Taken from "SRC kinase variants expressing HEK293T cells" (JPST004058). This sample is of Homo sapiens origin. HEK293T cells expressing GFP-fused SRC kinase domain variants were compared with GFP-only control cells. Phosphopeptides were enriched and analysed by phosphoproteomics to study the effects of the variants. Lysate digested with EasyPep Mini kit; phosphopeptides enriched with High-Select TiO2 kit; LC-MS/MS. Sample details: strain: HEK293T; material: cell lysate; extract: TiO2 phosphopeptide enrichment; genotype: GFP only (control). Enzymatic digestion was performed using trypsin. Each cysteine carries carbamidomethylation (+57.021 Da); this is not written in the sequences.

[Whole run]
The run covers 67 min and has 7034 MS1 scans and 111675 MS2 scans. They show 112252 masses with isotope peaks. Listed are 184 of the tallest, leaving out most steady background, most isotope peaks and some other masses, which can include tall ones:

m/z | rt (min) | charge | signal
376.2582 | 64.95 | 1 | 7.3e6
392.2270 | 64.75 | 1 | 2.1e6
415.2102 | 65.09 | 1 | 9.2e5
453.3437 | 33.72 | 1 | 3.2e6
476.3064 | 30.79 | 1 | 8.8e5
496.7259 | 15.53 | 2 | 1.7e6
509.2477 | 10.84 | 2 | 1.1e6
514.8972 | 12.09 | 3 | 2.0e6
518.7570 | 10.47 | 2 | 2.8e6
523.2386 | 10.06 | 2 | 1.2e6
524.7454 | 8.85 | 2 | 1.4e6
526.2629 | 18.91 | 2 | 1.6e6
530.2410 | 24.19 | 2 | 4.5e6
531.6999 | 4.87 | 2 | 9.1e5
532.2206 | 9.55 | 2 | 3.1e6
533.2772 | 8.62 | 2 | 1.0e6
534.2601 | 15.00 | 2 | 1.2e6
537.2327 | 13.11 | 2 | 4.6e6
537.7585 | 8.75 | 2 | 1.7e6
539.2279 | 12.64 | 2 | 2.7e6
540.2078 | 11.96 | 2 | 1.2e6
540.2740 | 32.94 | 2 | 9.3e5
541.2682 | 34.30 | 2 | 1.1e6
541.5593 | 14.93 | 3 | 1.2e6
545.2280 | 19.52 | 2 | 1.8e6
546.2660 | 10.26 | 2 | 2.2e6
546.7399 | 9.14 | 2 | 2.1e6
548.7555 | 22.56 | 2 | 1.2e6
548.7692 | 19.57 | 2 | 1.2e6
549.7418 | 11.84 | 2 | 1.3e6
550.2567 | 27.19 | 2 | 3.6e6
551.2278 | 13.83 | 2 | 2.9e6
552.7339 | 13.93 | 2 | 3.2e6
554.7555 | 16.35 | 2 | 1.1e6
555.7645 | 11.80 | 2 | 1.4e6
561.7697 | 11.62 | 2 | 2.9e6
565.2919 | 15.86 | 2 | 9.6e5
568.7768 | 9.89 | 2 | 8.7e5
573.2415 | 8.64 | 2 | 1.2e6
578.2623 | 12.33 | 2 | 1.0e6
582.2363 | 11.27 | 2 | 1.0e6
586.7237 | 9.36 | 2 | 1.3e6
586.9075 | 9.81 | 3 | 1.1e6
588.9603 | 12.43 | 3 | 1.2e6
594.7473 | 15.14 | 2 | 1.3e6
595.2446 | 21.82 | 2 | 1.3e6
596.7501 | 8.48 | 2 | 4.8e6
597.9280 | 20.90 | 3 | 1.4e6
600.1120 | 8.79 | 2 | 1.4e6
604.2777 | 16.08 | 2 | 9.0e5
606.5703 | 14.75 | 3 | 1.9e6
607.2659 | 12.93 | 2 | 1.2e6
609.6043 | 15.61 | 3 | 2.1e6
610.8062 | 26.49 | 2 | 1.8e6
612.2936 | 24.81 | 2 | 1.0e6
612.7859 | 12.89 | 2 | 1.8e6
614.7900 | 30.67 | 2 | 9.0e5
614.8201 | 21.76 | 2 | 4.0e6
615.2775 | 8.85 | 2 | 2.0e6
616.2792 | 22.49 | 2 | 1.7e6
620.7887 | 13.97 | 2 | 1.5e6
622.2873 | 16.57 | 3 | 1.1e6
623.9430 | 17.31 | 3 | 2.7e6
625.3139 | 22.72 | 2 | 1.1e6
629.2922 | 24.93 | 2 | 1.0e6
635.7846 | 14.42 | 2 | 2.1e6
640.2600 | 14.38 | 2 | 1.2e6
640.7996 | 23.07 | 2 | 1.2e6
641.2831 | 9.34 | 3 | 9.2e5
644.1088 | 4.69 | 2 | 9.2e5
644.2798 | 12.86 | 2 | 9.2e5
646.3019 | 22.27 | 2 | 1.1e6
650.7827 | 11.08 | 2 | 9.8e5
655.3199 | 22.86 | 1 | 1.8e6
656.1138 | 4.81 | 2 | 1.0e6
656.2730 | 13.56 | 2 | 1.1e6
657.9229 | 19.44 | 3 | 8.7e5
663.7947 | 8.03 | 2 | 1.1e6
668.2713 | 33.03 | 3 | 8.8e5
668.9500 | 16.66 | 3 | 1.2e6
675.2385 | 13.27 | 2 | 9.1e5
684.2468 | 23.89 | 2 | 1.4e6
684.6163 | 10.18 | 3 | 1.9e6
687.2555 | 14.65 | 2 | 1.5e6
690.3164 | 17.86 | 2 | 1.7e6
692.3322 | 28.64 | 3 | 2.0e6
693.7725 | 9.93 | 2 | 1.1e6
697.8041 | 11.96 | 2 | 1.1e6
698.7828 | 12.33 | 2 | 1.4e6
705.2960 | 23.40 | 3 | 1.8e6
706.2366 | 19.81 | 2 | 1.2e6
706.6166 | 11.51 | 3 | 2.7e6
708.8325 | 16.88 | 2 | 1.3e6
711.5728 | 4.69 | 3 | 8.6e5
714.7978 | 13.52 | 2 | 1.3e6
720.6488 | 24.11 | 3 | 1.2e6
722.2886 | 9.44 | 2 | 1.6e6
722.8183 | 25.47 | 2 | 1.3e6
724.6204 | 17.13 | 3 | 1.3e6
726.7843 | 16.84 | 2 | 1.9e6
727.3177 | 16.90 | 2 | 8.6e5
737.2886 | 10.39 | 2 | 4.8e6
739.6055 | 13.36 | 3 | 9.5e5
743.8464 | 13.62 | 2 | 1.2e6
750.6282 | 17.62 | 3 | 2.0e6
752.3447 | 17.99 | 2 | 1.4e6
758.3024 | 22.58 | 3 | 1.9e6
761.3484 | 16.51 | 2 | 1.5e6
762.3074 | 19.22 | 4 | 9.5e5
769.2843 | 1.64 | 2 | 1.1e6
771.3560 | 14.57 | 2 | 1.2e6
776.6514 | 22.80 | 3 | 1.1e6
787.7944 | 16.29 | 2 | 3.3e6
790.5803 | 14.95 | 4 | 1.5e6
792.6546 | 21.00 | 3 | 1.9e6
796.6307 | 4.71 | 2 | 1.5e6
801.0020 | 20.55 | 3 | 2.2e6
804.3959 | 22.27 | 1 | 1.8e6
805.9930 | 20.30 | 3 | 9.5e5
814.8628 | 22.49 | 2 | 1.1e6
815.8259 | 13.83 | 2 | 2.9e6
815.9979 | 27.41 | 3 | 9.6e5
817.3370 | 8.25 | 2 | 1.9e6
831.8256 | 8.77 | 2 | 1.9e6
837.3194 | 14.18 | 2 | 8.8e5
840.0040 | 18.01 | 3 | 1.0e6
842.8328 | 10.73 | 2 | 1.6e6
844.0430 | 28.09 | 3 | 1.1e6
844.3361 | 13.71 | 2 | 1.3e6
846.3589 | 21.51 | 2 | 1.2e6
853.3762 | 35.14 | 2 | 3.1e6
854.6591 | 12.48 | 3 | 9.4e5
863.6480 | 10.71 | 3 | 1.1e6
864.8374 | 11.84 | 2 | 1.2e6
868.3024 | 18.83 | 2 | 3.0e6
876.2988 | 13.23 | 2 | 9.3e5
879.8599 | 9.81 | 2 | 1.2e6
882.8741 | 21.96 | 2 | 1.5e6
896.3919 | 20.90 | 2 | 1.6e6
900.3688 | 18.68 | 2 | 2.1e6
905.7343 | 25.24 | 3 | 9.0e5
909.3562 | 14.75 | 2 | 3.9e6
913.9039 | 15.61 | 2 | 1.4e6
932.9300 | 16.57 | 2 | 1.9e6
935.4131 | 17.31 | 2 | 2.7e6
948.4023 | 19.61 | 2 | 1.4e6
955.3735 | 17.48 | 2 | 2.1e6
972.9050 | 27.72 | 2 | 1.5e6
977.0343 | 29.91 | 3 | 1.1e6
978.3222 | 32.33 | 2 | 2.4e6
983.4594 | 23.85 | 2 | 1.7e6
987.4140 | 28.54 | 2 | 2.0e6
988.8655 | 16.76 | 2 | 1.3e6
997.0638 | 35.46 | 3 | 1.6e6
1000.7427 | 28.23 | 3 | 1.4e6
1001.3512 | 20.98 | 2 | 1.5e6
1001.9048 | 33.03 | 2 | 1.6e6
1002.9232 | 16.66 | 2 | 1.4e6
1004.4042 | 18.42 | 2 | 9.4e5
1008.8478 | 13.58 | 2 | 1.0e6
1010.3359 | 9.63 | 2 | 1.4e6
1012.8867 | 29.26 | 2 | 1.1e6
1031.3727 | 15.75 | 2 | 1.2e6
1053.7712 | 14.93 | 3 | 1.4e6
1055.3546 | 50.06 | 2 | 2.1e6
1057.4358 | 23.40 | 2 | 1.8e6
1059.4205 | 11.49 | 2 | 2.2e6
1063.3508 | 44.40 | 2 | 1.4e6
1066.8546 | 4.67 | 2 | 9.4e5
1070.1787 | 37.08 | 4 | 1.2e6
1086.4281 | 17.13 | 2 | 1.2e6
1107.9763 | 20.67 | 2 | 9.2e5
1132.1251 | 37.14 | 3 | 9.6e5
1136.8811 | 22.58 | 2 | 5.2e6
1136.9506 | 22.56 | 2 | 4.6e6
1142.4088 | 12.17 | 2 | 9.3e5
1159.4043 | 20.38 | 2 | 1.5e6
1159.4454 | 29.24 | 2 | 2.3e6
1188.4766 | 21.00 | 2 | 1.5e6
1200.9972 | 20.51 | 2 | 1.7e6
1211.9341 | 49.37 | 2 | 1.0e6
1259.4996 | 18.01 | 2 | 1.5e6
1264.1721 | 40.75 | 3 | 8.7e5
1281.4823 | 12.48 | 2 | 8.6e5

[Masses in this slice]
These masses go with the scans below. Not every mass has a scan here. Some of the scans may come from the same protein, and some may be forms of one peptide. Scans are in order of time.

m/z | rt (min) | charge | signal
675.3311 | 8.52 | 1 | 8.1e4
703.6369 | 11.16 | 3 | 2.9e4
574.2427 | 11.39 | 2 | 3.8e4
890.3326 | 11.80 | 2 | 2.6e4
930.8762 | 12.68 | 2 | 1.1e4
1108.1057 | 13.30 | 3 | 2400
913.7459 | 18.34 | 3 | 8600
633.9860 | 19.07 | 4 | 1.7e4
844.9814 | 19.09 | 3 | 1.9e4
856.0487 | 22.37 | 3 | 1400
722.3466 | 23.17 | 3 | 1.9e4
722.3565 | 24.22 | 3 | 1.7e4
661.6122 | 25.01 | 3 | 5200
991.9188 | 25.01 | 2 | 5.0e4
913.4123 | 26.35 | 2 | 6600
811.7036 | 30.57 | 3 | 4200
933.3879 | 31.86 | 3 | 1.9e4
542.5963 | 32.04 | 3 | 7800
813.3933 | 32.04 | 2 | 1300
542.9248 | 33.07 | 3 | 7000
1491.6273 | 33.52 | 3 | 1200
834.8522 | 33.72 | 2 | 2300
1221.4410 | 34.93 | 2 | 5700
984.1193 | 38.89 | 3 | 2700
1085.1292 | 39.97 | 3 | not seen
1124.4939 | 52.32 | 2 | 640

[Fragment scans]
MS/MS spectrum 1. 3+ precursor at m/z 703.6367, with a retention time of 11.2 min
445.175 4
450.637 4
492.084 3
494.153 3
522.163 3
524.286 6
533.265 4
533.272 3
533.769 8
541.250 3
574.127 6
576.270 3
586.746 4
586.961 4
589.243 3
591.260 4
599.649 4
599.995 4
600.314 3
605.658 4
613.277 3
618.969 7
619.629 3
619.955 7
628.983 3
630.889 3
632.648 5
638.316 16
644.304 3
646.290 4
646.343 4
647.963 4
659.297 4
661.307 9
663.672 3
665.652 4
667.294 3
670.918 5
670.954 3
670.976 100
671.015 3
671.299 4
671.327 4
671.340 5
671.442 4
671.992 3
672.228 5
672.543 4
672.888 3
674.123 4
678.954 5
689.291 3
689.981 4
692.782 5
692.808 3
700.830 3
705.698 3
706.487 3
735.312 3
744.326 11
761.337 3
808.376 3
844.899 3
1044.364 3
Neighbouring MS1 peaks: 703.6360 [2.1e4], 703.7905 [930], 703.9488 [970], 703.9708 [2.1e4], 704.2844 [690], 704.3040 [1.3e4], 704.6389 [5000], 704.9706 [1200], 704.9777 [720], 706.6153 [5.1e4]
Candidate: SS[+79.9663]PAAKPGST[+79.9663]PSRPSS[+79.9663]AKR - less likely, 15%; alternatively SS[+79.9663]PAAKPGS[+79.9663]TPSRPSS[+79.9663]AKR - less likely, 10%; alternatively S[+79.9663]SPAAKPGST[+79.9663]PSRPSS[+79.9663]AKR - less likely, 10%; alternatively S[+79.9663]SPAAKPGS[+79.9663]TPSRPSS[+79.9663]AKR - less likely, 5%; alternatively none of these - about even, 60%
The peaks do not settle the modification site.
Peak assignments for the leading candidate: 524.286 is b6-H3PO4, 533.265 is y9(2+), 541.250 is y4, 667.294 is y11(2+), 670.976 is precursor-H3PO4(3+), 692.782 is b13(2+), 735.312 is y13-H2O(2+), 744.326 is y13(2+), 808.376 is y14(2+), 1044.364 is b10

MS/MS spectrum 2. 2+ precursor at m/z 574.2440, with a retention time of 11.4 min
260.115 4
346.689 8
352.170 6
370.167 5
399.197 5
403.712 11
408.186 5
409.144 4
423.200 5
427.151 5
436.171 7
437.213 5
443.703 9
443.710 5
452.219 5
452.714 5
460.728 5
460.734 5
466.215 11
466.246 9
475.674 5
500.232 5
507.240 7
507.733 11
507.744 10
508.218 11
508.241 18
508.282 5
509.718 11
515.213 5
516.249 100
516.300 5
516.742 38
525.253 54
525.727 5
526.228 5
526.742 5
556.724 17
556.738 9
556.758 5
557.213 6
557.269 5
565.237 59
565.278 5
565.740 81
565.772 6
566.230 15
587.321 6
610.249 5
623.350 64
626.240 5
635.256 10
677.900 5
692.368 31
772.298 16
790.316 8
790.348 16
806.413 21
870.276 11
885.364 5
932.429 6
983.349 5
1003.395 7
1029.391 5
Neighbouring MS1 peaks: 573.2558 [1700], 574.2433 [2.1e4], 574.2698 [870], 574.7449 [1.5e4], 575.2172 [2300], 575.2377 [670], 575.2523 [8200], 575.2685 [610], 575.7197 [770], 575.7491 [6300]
Candidate: ENNS[+79.9663]PEHLK - almost certain, 99%
Peak assignments: 346.689 is y6-H3PO4(2+), 403.712 is y7-H3PO4(2+), 427.151 is b4-H3PO4, 443.703 is y7-H2O(2+), 460.734 is y8-H3PO4(2+), 508.282 is y4-H2O, 509.718 is y8(2+), 525.253 is precursor-H3PO4(2+), 565.237 is precursor-H2O(2+), 565.740 is precursor-NH3(2+), 623.350 is y5, 692.368 is y6-H3PO4, 790.316 is b7-H3PO4, 790.348 is y6, 806.413 is y7-H3PO4, 870.276 is b7-H2O, 983.349 is b8-H2O

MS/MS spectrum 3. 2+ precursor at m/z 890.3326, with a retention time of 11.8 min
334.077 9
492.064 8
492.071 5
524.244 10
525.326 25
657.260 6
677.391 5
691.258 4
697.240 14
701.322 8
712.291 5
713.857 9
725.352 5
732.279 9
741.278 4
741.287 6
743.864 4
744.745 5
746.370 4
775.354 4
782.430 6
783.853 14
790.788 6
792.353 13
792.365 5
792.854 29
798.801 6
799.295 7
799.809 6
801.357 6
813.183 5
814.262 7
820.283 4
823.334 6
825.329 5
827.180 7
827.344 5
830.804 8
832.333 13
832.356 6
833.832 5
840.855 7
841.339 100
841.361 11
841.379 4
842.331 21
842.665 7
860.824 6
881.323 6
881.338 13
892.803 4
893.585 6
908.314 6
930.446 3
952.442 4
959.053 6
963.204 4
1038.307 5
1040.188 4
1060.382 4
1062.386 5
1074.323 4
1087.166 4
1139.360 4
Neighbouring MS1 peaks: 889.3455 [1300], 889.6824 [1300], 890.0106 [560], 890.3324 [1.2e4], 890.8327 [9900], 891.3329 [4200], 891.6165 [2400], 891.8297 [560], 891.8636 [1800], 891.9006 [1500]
Candidate: LSGEHS[+79.9663]ESS[+79.9663]T[+79.9663]PRPR - about even, 50%; alternatively LSGEHS[+79.9663]ES[+79.9663]ST[+79.9663]PRPR - less likely, 30%; alternatively LSGEHSES[+79.9663]S[+79.9663]T[+79.9663]PRPR - less likely, 10%
The peaks do not settle the modification site.
Peak assignments for the leading candidate: 524.244 is b5, 525.326 is y4, 691.258 is b6, 697.240 is y10(2+), 741.278 is y12-H3PO4(2+), 775.354 is y6-H3PO4, 820.283 is b7, 841.339 is precursor-H3PO4(2+), 881.323 is precursor-H2O(2+), 1074.323 is b9

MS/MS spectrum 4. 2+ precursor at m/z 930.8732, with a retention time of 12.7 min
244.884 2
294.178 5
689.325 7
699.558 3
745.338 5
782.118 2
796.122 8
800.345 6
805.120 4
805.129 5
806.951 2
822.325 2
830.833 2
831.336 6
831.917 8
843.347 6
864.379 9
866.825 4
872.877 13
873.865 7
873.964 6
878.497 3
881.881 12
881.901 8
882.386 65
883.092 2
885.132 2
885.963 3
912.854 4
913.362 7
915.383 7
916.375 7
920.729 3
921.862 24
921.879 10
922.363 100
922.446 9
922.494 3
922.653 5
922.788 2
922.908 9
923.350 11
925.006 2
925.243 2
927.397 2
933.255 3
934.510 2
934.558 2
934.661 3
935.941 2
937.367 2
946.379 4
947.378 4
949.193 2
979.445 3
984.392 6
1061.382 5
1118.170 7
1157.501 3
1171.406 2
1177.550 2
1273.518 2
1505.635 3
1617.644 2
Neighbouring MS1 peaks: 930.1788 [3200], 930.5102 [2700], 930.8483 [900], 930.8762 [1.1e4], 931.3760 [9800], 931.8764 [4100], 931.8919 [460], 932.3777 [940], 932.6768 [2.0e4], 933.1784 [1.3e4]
Candidate: QEEERQDGGQNES[+79.9663]FK - highly likely, 90%
Peak assignments: 294.178 is y2, 800.345 is b6, 881.881 is precursor-H3PO4(2+), 915.383 is b7, 921.862 is precursor-H2O(2+), 922.363 is precursor-NH3(2+), 946.379 is y8, 947.378 is y8 13C, 1061.382 is y9, 1157.501 is b10, 1505.635 is y13-H3PO4

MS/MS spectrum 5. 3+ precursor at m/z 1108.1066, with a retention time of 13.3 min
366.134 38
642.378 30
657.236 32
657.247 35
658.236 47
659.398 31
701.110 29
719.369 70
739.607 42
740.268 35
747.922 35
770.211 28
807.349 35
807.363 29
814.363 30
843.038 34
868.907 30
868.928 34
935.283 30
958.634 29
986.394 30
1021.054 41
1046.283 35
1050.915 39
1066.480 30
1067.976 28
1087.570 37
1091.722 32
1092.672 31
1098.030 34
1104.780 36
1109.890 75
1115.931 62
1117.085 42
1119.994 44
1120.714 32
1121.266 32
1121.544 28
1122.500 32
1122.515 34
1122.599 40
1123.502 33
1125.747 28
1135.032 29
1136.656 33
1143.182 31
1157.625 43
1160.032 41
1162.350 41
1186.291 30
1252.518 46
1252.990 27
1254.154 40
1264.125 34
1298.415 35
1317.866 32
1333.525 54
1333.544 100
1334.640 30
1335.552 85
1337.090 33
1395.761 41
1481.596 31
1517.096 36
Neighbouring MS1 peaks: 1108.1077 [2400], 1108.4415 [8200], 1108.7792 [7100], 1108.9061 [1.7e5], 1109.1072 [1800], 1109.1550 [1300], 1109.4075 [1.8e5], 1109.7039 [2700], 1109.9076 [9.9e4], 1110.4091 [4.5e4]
Candidate: no peptide assigned

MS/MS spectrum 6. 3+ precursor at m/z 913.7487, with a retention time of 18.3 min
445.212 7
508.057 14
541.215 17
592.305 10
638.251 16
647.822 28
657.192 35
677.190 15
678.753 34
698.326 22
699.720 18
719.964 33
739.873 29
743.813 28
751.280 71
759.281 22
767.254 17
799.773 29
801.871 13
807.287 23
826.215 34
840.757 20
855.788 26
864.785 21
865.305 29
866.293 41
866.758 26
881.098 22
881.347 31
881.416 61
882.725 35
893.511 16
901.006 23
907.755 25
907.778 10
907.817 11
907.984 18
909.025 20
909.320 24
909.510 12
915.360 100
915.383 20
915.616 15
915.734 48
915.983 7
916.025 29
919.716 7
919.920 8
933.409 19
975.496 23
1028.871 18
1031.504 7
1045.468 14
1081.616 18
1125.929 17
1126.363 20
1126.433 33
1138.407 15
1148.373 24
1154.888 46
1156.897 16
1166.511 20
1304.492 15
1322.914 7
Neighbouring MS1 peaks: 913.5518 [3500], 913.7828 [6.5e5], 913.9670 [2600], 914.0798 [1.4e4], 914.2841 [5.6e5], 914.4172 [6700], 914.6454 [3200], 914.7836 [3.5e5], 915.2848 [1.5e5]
Candidate: unknown

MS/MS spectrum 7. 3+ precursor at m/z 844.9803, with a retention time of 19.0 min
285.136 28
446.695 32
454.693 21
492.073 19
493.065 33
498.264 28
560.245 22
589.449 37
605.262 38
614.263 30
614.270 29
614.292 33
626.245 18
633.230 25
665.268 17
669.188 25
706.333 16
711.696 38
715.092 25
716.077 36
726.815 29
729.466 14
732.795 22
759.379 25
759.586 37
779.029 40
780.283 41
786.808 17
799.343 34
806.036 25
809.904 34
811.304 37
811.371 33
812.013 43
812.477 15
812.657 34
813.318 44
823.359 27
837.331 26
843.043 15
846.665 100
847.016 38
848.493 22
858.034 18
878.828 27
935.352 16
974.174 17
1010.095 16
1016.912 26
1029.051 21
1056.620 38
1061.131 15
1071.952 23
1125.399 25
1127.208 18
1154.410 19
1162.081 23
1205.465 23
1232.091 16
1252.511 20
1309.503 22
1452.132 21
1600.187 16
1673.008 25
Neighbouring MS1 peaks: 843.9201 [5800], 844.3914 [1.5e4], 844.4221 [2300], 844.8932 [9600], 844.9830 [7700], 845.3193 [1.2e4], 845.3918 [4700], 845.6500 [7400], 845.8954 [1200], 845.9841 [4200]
Candidate: HFFHHADEDDEEEDDS[+79.9663]PPER - highly likely, 90%
Peak assignments: 285.136 is b2, 446.695 is b7(2+), 498.264 is y4, 626.245 is b10(2+), 665.268 is y5, 706.333 is b5, 780.283 is y6

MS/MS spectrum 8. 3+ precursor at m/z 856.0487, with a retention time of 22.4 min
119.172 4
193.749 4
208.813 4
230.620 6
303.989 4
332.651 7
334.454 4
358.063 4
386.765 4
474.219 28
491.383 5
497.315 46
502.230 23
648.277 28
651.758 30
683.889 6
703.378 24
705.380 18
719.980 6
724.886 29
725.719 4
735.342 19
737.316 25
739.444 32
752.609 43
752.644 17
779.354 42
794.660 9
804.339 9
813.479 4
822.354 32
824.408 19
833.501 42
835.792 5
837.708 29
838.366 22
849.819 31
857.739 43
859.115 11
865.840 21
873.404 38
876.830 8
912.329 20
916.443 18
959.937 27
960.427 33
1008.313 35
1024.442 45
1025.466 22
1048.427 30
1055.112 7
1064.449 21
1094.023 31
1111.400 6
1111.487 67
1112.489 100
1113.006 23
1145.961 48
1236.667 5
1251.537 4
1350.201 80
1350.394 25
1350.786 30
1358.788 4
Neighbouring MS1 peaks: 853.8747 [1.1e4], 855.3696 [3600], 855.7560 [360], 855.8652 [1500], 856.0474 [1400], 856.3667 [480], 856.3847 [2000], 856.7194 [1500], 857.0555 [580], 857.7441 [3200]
Candidate: GSSLSSESSPVSSPATNHSS[+79.9663]PASTPK - less likely, 25%; alternatively GSSLSSESSPVSSPATNHSSPAST[+79.9663]PK - less likely, 10%; alternatively GSSLSSESSPVSSPATNHS[+79.9663]SPASTPK - less likely, 10%; alternatively GSSLSSESSPVSSPATNHSSPAS[+79.9663]TPK - less likely, 5%; alternatively none of these - about even, 50%
The peaks do not settle the modification site.
Peak assignments for the leading candidate: 648.277 is b7, 804.339 is b9-H2O, 822.354 is b9, 959.937 is y19(2+), 1024.442 is y20(2+), 1111.487 is b23(2+), 1113.006 is b24-H3PO4(2+)

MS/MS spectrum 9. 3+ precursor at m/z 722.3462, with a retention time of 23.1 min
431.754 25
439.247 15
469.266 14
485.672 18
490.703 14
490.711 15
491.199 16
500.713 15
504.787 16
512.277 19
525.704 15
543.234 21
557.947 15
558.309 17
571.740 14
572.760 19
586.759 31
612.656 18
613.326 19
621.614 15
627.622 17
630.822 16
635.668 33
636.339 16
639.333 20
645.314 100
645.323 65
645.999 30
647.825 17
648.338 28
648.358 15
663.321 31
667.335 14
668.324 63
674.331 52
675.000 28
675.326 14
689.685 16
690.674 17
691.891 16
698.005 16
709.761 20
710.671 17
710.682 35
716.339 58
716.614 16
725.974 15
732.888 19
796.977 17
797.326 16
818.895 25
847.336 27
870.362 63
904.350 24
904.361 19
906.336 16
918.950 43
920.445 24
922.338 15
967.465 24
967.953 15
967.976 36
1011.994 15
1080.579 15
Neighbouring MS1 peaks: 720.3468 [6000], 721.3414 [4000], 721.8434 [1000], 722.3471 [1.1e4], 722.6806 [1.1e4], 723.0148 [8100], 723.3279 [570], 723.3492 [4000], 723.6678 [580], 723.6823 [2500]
Candidate: GSSPSIRPIQGSQGSSS[+79.9663]PVEK - about even, 55%; alternatively GSSPSIRPIQGSQGSS[+79.9663]SPVEK - less likely, 25%; alternatively GSSPSIRPIQGSQGS[+79.9663]SSPVEK - less likely, 10%
The peaks do not settle the modification site.
Peak assignments for the leading candidate: 439.247 is b9-H2O(2+), 490.711 is y9-H2O(2+), 491.199 is y9-NH3(2+), 512.277 is b10(2+), 543.234 is y10(2+), 571.740 is y11(2+), 639.333 is b13-H2O(2+), 645.314 is y18(3+), 648.338 is b13(2+), 668.324 is b7-NH3, 674.331 is y19(3+), 689.685 is precursor-H3PO4(3+), 716.339 is precursor-H2O(3+), 818.895 is y15(2+), 870.362 is y8, 918.950 is y17(2+), 967.465 is y18(2+), 1080.579 is b11

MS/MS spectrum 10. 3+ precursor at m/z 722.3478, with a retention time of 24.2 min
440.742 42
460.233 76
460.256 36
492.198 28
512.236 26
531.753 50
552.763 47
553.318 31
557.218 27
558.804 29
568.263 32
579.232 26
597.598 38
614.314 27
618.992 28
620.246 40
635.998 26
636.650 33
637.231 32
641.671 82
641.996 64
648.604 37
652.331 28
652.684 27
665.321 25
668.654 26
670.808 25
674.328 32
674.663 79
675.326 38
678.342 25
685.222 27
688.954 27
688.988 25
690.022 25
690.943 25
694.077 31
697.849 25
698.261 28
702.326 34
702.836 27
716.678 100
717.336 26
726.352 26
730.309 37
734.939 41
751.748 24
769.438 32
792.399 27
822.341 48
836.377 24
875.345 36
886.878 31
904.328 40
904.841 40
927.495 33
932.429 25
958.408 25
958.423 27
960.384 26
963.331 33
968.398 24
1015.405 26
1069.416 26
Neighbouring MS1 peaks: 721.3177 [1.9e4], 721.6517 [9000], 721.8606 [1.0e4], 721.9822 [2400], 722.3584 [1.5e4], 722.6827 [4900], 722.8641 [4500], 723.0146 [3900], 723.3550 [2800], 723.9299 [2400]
Candidate: GSSPSIRPIQGSQGSSS[+79.9663]PVEK - less likely, 20%; alternatively GSSPSIRPIQGSQGS[+79.9663]SSPVEK - less likely, 10%; alternatively GSS[+79.9663]PSIRPIQGSQGSSSPVEK - less likely, 10%; alternatively GSSPSIRPIQGSQGSS[+79.9663]SPVEK - less likely, 10%; alternatively none of these - about even, 50%
The peaks do not settle the modification site.
Peak assignments for the leading candidate: 674.328 is y19(3+), 716.678 is precursor-NH3(3+)

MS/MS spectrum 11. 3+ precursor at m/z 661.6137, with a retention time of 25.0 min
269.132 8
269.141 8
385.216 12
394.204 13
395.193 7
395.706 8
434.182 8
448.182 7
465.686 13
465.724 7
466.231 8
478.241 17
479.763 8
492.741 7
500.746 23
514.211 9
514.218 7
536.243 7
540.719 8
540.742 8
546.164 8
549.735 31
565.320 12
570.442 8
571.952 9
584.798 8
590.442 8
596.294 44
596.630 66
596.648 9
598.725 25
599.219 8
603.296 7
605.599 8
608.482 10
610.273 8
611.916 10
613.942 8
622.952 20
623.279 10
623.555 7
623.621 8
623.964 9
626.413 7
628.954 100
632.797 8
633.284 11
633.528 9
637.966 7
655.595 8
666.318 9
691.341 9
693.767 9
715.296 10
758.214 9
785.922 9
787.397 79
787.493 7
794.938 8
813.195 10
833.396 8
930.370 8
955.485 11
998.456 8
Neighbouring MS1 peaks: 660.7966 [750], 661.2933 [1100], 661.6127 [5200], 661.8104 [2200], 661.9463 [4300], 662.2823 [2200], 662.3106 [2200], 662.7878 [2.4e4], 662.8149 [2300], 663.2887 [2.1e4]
Candidate: ERVPDS[+79.9663]PS[+79.9663]PAPSLEEGR - highly likely, 90%
Peak assignments: 385.216 is b3, 394.204 is y7(2+), 465.686 is b8-H3PO4(2+), 478.241 is y9(2+), 514.218 is b9-H3PO4(2+), 549.735 is b10-H3PO4(2+), 598.725 is b10(2+), 610.273 is y11(2+), 628.954 is precursor-H3PO4(3+), 666.318 is b6-H3PO4, 693.767 is y12(2+), 787.397 is y7, 930.370 is b8-H3PO4, 955.485 is y9

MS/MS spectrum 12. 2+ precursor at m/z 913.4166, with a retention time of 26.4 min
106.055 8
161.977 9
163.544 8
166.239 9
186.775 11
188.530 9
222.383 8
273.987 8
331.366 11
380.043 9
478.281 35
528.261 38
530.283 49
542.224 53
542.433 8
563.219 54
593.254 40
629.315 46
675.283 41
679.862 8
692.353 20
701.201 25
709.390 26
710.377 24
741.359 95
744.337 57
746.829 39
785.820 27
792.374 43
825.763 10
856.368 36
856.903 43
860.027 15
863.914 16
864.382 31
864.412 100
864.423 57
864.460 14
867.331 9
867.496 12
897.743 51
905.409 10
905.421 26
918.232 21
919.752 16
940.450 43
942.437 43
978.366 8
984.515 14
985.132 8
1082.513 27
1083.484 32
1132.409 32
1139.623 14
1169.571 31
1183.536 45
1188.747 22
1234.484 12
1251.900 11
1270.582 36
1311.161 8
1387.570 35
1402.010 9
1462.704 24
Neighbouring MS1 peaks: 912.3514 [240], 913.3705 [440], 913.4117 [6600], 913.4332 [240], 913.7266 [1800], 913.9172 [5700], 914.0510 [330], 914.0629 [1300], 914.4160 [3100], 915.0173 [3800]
Candidate: DETPLSTPTARDS[+79.9663]LDK - highly likely, 85%; alternatively DETPLSTPT[+79.9663]ARDSLDK - less likely, 5%
The peaks do not settle the modification site.
Peak assignments for the leading candidate: 542.224 is y4, 744.337 is b7, 864.423 is precursor-H3PO4(2+), 942.437 is b9, 984.515 is y9-H3PO4, 1169.571 is b11, 1183.536 is y10, 1270.582 is y11, 1462.704 is y13-H2O

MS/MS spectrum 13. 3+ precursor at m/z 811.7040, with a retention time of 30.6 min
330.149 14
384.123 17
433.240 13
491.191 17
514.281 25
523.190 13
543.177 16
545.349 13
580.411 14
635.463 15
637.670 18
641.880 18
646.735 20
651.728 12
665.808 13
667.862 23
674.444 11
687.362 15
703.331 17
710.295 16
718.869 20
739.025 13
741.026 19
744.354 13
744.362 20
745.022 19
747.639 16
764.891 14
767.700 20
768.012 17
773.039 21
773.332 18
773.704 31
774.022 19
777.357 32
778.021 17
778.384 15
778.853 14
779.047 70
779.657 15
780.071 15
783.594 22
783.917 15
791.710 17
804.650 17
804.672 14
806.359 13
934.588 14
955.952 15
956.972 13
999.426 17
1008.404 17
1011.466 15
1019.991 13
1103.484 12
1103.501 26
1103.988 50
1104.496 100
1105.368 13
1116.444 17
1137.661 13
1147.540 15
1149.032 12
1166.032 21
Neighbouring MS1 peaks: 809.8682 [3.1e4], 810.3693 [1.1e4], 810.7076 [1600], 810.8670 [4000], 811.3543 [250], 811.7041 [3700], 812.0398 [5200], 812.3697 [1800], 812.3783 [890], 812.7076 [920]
Candidate: NIS[+79.9663]QDMTQTSGTNLTSEELRK - less likely, 30%; alternatively NISQDMTQTSGTNLTS[+79.9663]EELRK - less likely, 25%; alternatively NISQDMTQTSGTNLT[+79.9663]SEELRK - less likely, 15%; alternatively NISQDMTQTS[+79.9663]GTNLTSEELRK - less likely, 10%; alternatively none of these - less likely, 20%
The peaks do not settle the modification site.
Peak assignments for the leading candidate: 523.190 is b4, 545.349 is y4, 667.862 is y12(2+), 779.047 is precursor-H3PO4(3+), 955.952 is y17(2+), 1011.466 is y18-NH3(2+), 1019.991 is y18(2+), 1103.484 is y19(2+)

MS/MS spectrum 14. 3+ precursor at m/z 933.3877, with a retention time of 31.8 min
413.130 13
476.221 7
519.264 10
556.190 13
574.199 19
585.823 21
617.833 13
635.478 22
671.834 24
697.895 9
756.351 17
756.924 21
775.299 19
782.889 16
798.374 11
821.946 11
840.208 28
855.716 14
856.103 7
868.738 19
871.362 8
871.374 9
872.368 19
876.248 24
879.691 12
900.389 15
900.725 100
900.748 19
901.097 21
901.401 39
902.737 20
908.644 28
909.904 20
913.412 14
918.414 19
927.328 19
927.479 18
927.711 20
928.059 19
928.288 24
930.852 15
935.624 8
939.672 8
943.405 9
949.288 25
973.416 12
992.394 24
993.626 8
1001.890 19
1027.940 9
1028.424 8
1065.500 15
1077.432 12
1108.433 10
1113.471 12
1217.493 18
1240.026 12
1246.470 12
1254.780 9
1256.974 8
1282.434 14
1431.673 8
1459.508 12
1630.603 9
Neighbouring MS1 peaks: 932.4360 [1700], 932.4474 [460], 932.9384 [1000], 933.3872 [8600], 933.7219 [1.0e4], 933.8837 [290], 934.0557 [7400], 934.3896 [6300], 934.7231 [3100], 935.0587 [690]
Candidate: YRSS[+79.9663]PTVYNS[+79.9663]PTDKEDYMTDLR - about even, 40%; alternatively YRS[+79.9663]SPTVYNS[+79.9663]PTDKEDYMTDLR - less likely, 5%; alternatively YRSS[+79.9663]PTVY[+79.9663]NSPTDKEDYMTDLR - less likely, 5%; alternatively none of these - about even, 50%
The peaks do not settle the modification site.
Peak assignments for the leading candidate: 476.221 is b4-H3PO4, 556.190 is b4-H2O, 574.199 is b4, 798.374 is y6, 871.374 is b7, 900.725 is precursor-H3PO4(3+), 913.412 is y7, 927.711 is precursor-NH3(3+), 992.394 is b16-NH3(2+), 1217.493 is b10-H3PO4

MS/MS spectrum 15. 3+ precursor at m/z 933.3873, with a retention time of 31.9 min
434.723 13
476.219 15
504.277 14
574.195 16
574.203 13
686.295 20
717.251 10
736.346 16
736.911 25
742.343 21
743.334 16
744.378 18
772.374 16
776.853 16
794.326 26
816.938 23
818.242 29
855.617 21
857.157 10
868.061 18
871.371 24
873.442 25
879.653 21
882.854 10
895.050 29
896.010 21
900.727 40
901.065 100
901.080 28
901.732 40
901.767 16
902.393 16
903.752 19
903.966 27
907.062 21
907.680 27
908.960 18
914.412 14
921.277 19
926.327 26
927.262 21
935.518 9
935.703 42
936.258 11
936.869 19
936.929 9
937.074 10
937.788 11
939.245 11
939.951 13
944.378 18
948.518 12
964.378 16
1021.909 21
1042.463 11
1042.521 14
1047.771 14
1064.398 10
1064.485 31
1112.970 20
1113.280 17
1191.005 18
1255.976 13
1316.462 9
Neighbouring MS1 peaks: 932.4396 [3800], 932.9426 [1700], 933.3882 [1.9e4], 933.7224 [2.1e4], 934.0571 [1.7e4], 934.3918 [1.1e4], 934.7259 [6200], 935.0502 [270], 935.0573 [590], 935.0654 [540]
Candidate: YRSS[+79.9663]PTVYNS[+79.9663]PTDKEDYMTDLR - more likely than not, 70%; alternatively YRS[+79.9663]SPTVYNS[+79.9663]PTDKEDYMTDLR - less likely, 10%; alternatively none of these - less likely, 20%
The peaks do not settle the modification site.
Peak assignments for the leading candidate: 476.219 is b4-H3PO4, 504.277 is y4, 574.203 is b4, 742.343 is y12(2+), 776.853 is y13-H3PO4(2+), 871.371 is b7, 882.854 is y14(2+), 900.727 is precursor-H3PO4(3+), 901.065 is precursor-H3PO4(3+) 13C, 964.378 is y15(2+), 1042.463 is y8, 1112.970 is y18(2+), 1191.005 is y20-H3PO4(2+), 1255.976 is b20(2+)

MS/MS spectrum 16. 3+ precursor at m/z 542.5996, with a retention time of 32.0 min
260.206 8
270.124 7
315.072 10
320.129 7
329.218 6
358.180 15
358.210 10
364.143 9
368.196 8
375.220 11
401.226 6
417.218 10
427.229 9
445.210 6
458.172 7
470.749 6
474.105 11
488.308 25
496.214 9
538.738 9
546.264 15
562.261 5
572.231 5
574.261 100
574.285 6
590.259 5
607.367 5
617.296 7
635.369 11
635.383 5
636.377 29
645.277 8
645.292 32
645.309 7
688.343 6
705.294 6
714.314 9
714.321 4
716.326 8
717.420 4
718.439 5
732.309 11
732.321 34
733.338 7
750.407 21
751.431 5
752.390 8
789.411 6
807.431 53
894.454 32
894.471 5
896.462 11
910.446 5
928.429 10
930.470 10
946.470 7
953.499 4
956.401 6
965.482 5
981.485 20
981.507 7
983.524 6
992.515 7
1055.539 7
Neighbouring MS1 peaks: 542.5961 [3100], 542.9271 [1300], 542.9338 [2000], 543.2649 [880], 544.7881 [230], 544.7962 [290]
Candidate: RNSSEASSGDFLDLK - almost certain, 99%
Peak assignments: 358.180 is b3, 375.220 is y3, 417.218 is a4, 445.210 is b4, 488.308 is y4, 496.214 is b10(2+), 546.264 is a5, 574.261 is b5, 617.296 is a6, 635.383 is y5, 645.292 is b6, 714.314 is b7-H2O, 732.321 is b7, 750.407 is y6, 789.411 is y7-H2O, 807.431 is y7, 894.454 is y8, 981.485 is y9

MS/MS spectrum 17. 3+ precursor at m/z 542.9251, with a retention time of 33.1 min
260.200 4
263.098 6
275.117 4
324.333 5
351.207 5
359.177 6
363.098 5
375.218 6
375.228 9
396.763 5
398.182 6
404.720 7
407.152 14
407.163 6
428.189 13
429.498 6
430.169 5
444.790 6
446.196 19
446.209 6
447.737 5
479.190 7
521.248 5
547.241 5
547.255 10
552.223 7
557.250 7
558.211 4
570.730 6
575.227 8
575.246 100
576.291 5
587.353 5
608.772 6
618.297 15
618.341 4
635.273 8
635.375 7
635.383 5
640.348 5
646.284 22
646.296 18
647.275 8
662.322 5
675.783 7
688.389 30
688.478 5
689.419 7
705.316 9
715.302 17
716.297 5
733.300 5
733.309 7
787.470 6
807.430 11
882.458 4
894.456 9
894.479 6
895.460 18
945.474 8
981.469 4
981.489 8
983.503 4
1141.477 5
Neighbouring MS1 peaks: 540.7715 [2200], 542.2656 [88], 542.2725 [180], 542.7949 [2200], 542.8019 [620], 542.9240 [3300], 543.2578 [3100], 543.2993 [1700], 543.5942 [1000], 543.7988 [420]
Compared with scan 16, this peptide measures about 0.98 Da heavier. Shared peaks include scan 16's y3, y5, y7, y8 and y9. Moved by the same mass: scan 16's b4 to 446.196, b5 to 575.246, b7 to 733.309.
Candidate: RN[+0.9840]SSEASSGDFLDLK - highly likely, 95%
Peak assignments: 260.200 is y2, 375.228 is y3, 428.189 is b4-H2O, 446.196 is b4, 447.737 is y8(2+), 547.255 is a5, 558.211 is b5-NH3, 575.246 is b5, 618.341 is y5-NH3, 635.375 is y5, 646.284 is b6, 675.783 is b13-NH3(2+), 705.316 is a7, 715.302 is b7-H2O, 716.297 is b7-NH3, 733.309 is b7, 807.430 is y7, 894.456 is y8, 981.489 is y9

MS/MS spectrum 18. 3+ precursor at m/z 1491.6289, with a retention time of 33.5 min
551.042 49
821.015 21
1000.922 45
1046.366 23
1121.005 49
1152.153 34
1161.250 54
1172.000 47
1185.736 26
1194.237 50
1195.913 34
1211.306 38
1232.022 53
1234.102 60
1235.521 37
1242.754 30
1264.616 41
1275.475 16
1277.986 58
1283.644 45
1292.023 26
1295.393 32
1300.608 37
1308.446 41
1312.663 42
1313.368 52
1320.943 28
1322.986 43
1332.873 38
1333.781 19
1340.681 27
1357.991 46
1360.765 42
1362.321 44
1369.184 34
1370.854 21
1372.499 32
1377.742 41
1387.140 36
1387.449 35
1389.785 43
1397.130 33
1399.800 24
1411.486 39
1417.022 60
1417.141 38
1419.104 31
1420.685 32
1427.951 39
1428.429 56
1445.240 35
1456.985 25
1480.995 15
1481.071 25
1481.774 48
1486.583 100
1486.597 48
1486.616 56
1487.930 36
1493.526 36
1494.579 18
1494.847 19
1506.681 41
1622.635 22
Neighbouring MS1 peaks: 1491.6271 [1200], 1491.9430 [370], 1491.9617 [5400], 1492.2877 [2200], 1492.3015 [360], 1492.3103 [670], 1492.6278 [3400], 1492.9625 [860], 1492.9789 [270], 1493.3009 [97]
Candidate: unassigned

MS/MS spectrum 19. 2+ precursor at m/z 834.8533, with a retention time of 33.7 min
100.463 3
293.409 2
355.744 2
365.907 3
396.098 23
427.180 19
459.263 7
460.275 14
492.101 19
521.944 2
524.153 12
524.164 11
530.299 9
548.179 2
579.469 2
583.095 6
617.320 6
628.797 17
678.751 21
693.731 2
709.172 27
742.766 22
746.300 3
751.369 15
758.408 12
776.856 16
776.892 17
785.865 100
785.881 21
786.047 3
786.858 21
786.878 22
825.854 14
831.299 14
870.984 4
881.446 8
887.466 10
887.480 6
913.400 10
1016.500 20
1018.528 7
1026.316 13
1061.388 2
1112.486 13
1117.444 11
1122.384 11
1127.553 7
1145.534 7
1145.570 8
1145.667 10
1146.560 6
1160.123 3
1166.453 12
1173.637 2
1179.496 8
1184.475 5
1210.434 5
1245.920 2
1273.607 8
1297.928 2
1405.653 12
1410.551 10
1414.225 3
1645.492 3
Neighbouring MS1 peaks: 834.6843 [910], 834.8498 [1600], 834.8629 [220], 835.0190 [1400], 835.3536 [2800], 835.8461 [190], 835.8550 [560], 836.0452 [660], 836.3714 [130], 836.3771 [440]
Candidate: S[+79.9663]PMQEEEDLAAGVGR - almost certain, 99%
Peak assignments: 396.098 is b3, 459.263 is y5, 524.153 is b4, 530.299 is y6, 628.797 is y12-NH3(2+), 758.408 is y8, 785.865 is precursor-H3PO4(2+), 825.854 is precursor-H2O(2+), 887.466 is y9, 1016.500 is y10, 1026.316 is b8, 1122.384 is b9-NH3, 1127.553 is y11-H2O, 1145.534 is y11, 1210.434 is b10, 1273.607 is y12

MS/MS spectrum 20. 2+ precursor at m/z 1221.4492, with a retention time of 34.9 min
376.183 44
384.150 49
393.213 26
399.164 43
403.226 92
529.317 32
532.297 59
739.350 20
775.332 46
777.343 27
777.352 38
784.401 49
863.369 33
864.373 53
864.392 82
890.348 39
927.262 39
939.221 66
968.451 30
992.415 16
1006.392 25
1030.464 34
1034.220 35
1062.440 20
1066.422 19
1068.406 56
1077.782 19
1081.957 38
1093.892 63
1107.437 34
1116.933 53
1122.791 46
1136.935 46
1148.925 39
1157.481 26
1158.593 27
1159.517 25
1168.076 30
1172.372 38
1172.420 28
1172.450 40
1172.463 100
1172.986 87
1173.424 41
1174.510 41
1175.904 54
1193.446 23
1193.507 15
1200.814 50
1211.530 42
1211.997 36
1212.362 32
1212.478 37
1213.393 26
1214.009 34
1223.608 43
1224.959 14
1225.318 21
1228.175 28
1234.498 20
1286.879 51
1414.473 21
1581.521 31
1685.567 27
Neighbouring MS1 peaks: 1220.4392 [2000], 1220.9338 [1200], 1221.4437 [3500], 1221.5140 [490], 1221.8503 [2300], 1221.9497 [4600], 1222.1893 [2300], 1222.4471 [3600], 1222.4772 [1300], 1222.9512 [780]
Candidate: GYYYDLDDS[+79.9663]YDESDEEEVR - highly likely, 90%
Peak assignments: 384.150 is b3, 403.226 is y3, 775.332 is b6, 863.369 is y7, 890.348 is b7, 992.415 is y8, 1107.437 is y9, 1172.372 is b9, 1172.450 is precursor-H3PO4(2+)

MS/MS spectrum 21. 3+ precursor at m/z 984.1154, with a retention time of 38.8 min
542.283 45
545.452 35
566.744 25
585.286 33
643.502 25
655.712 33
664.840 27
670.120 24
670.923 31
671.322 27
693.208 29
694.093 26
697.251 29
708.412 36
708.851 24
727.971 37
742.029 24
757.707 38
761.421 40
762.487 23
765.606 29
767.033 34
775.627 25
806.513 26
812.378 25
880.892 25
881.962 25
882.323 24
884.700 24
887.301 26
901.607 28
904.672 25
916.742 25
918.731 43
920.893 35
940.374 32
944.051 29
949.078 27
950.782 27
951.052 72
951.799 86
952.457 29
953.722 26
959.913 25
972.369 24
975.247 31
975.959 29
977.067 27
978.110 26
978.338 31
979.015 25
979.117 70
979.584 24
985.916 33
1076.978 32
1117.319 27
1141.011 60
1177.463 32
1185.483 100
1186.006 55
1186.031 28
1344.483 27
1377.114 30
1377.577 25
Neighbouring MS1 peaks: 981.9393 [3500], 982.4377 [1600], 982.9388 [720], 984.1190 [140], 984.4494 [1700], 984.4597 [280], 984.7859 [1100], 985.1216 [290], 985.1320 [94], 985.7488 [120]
Candidate: VVDVEEQQLEESGPHDLT[+79.9663]ETSYLPR - less likely, 25%; alternatively VVDVEEQQLEESGPHDLTETS[+79.9663]YLPR - less likely, 10%; alternatively VVDVEEQQLEESGPHDLTET[+79.9663]SYLPR - less likely, 10%; alternatively VVDVEEQQLEES[+79.9663]GPHDLTETSYLPR - less likely, 5%; alternatively none of these - about even, 50%
The peaks do not settle the modification site.
Peak assignments for the leading candidate: 542.283 is b5, 671.322 is b6, 978.110 is precursor-H2O(3+)

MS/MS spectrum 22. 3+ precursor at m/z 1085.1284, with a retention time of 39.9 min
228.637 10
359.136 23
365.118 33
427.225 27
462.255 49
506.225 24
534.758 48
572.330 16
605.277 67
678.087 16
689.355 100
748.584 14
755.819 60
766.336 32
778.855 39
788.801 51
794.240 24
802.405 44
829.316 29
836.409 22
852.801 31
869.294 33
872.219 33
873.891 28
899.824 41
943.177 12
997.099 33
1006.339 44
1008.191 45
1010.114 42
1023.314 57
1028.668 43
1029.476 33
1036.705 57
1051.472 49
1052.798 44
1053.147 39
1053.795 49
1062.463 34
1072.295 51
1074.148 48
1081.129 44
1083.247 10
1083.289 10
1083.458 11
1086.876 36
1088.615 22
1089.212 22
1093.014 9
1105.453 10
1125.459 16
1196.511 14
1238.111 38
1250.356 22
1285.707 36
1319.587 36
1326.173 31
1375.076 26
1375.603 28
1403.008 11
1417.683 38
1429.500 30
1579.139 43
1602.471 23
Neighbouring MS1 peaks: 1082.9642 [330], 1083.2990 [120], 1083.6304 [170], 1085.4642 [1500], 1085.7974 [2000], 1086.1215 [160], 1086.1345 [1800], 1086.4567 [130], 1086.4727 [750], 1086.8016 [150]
Candidate: no reliable match

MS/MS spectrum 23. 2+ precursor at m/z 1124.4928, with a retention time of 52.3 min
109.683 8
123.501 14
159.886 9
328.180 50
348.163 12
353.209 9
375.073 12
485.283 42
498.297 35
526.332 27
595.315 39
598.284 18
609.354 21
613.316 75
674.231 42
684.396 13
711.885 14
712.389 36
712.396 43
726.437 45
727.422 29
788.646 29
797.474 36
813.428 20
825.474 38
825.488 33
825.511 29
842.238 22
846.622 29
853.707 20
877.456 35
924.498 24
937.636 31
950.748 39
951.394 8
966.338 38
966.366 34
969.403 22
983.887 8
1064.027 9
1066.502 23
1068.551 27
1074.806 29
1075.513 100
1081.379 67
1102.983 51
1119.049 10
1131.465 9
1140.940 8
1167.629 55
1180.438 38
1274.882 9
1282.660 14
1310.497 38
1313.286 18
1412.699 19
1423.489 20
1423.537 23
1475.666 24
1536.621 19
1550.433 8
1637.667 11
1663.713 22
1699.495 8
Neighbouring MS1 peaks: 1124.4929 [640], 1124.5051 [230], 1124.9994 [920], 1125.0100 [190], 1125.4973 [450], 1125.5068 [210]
Candidate: VADVLDVLNEVDEY[+79.9663]SGSSEK - more likely than not, 70%; alternatively VADVLDVLNEVDEYSGSS[+79.9663]EK - less likely, 10%; alternatively VADVLDVLNEVDEYSGS[+79.9663]SEK - less likely, 10%; alternatively none of these - less likely, 10%
The peaks do not settle the modification site.
Peak assignments for the leading candidate: 498.297 is b5, 595.315 is b6-H2O, 613.316 is b6, 684.396 is a7, 712.389 is b7, 797.474 is a8, 825.474 is b8, 966.338 is y8, 1068.551 is b10, 1075.513 is precursor-H3PO4(2+), 1081.379 is y9, 1167.629 is b11, 1180.438 is y10, 1282.660 is b12, 1423.537 is y12, 1536.621 is y13, 1637.667 is b14-NH3

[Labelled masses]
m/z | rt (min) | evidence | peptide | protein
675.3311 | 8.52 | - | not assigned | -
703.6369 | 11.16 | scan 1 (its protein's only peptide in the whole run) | SS[+79.9663]PAAKPGST[+79.9663]PSRPSS[+79.9663]AKR (only a guess) | MAPRE2, if the peptide is right (rests on one peptide)
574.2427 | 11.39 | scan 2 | ENNS[+79.9663]PEHLK | BRCA1
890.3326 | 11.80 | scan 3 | LSGEHS[+79.9663]ESS[+79.9663]T[+79.9663]PRPR (site uncertain) | POGZ
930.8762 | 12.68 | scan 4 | QEEERQDGGQNES[+79.9663]FK | DDX46
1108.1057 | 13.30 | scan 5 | not assigned | -
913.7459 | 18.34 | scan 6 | not assigned | -
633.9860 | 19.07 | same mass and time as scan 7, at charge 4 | HFFHHADEDDEEEDDS[+79.9663]PPER | PPIP5K2
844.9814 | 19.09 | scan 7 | HFFHHADEDDEEEDDS[+79.9663]PPER | PPIP5K2
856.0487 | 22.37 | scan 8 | GSSLSSESSPVSSPATNHSS[+79.9663]PASTPK (only a guess) | GSE1, if the peptide is right
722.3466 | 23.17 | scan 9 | GSSPSIRPIQGSQGSSS[+79.9663]PVEK (site uncertain) | BAP1
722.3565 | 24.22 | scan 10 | GSSPSIRPIQGSQGSSS[+79.9663]PVEK (only a guess) | BAP1, if the peptide is right
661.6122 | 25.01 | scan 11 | ERVPDS[+79.9663]PS[+79.9663]PAPSLEEGR | DACH1
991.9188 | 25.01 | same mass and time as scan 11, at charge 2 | ERVPDS[+79.9663]PS[+79.9663]PAPSLEEGR | DACH1
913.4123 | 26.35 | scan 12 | DETPLSTPTARDS[+79.9663]LDK (site uncertain) | DACH1
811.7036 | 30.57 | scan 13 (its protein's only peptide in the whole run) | NIS[+79.9663]QDMTQTSGTNLTSEELRK (only a guess) | ATXN3, if the peptide is right (rests on one peptide)
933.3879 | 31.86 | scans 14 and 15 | YRSS[+79.9663]PTVYNS[+79.9663]PTDKEDYMTDLR (uncertain) | TMEM209, if the peptide is right
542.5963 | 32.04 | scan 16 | RNSSEASSGDFLDLK | JPT1
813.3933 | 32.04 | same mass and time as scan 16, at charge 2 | RNSSEASSGDFLDLK | JPT1
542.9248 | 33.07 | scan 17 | RN[+0.9840]SSEASSGDFLDLK | JPT1
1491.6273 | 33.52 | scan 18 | not assigned | -
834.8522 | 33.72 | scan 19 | S[+79.9663]PMQEEEDLAAGVGR | BAP1
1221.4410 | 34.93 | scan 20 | GYYYDLDDS[+79.9663]YDESDEEEVR | GSE1
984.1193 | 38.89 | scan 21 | VVDVEEQQLEESGPHDLT[+79.9663]ETSYLPR (only a guess) | BRCA1, if the peptide is right
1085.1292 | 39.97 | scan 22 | not assigned | -
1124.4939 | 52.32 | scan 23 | VADVLDVLNEVDEY[+79.9663]SGSSEK (site uncertain) | BRCA1

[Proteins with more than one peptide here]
- Scans 2 and 23: 2 peptides of Breast cancer type 1 susceptibility protein (BRCA1, P38398). These scans cover residues 111-119 and 409-428 of its 1863 residues. Scan 21 may belong here too.
- Scans 9 and 19: 2 peptides of Ubiquitin carboxyl-terminal hydrolase BAP1 (BAP1, Q92560). These scans cover residues 369-383 and 581-601 of its 729 residues. Scan 10 may belong here too.
- Scans 11 and 12: 2 peptides of Dachshund homolog 1 (DACH1, Q9UI36). These scans cover residues 486-502 and 576-591 of its 758 residues.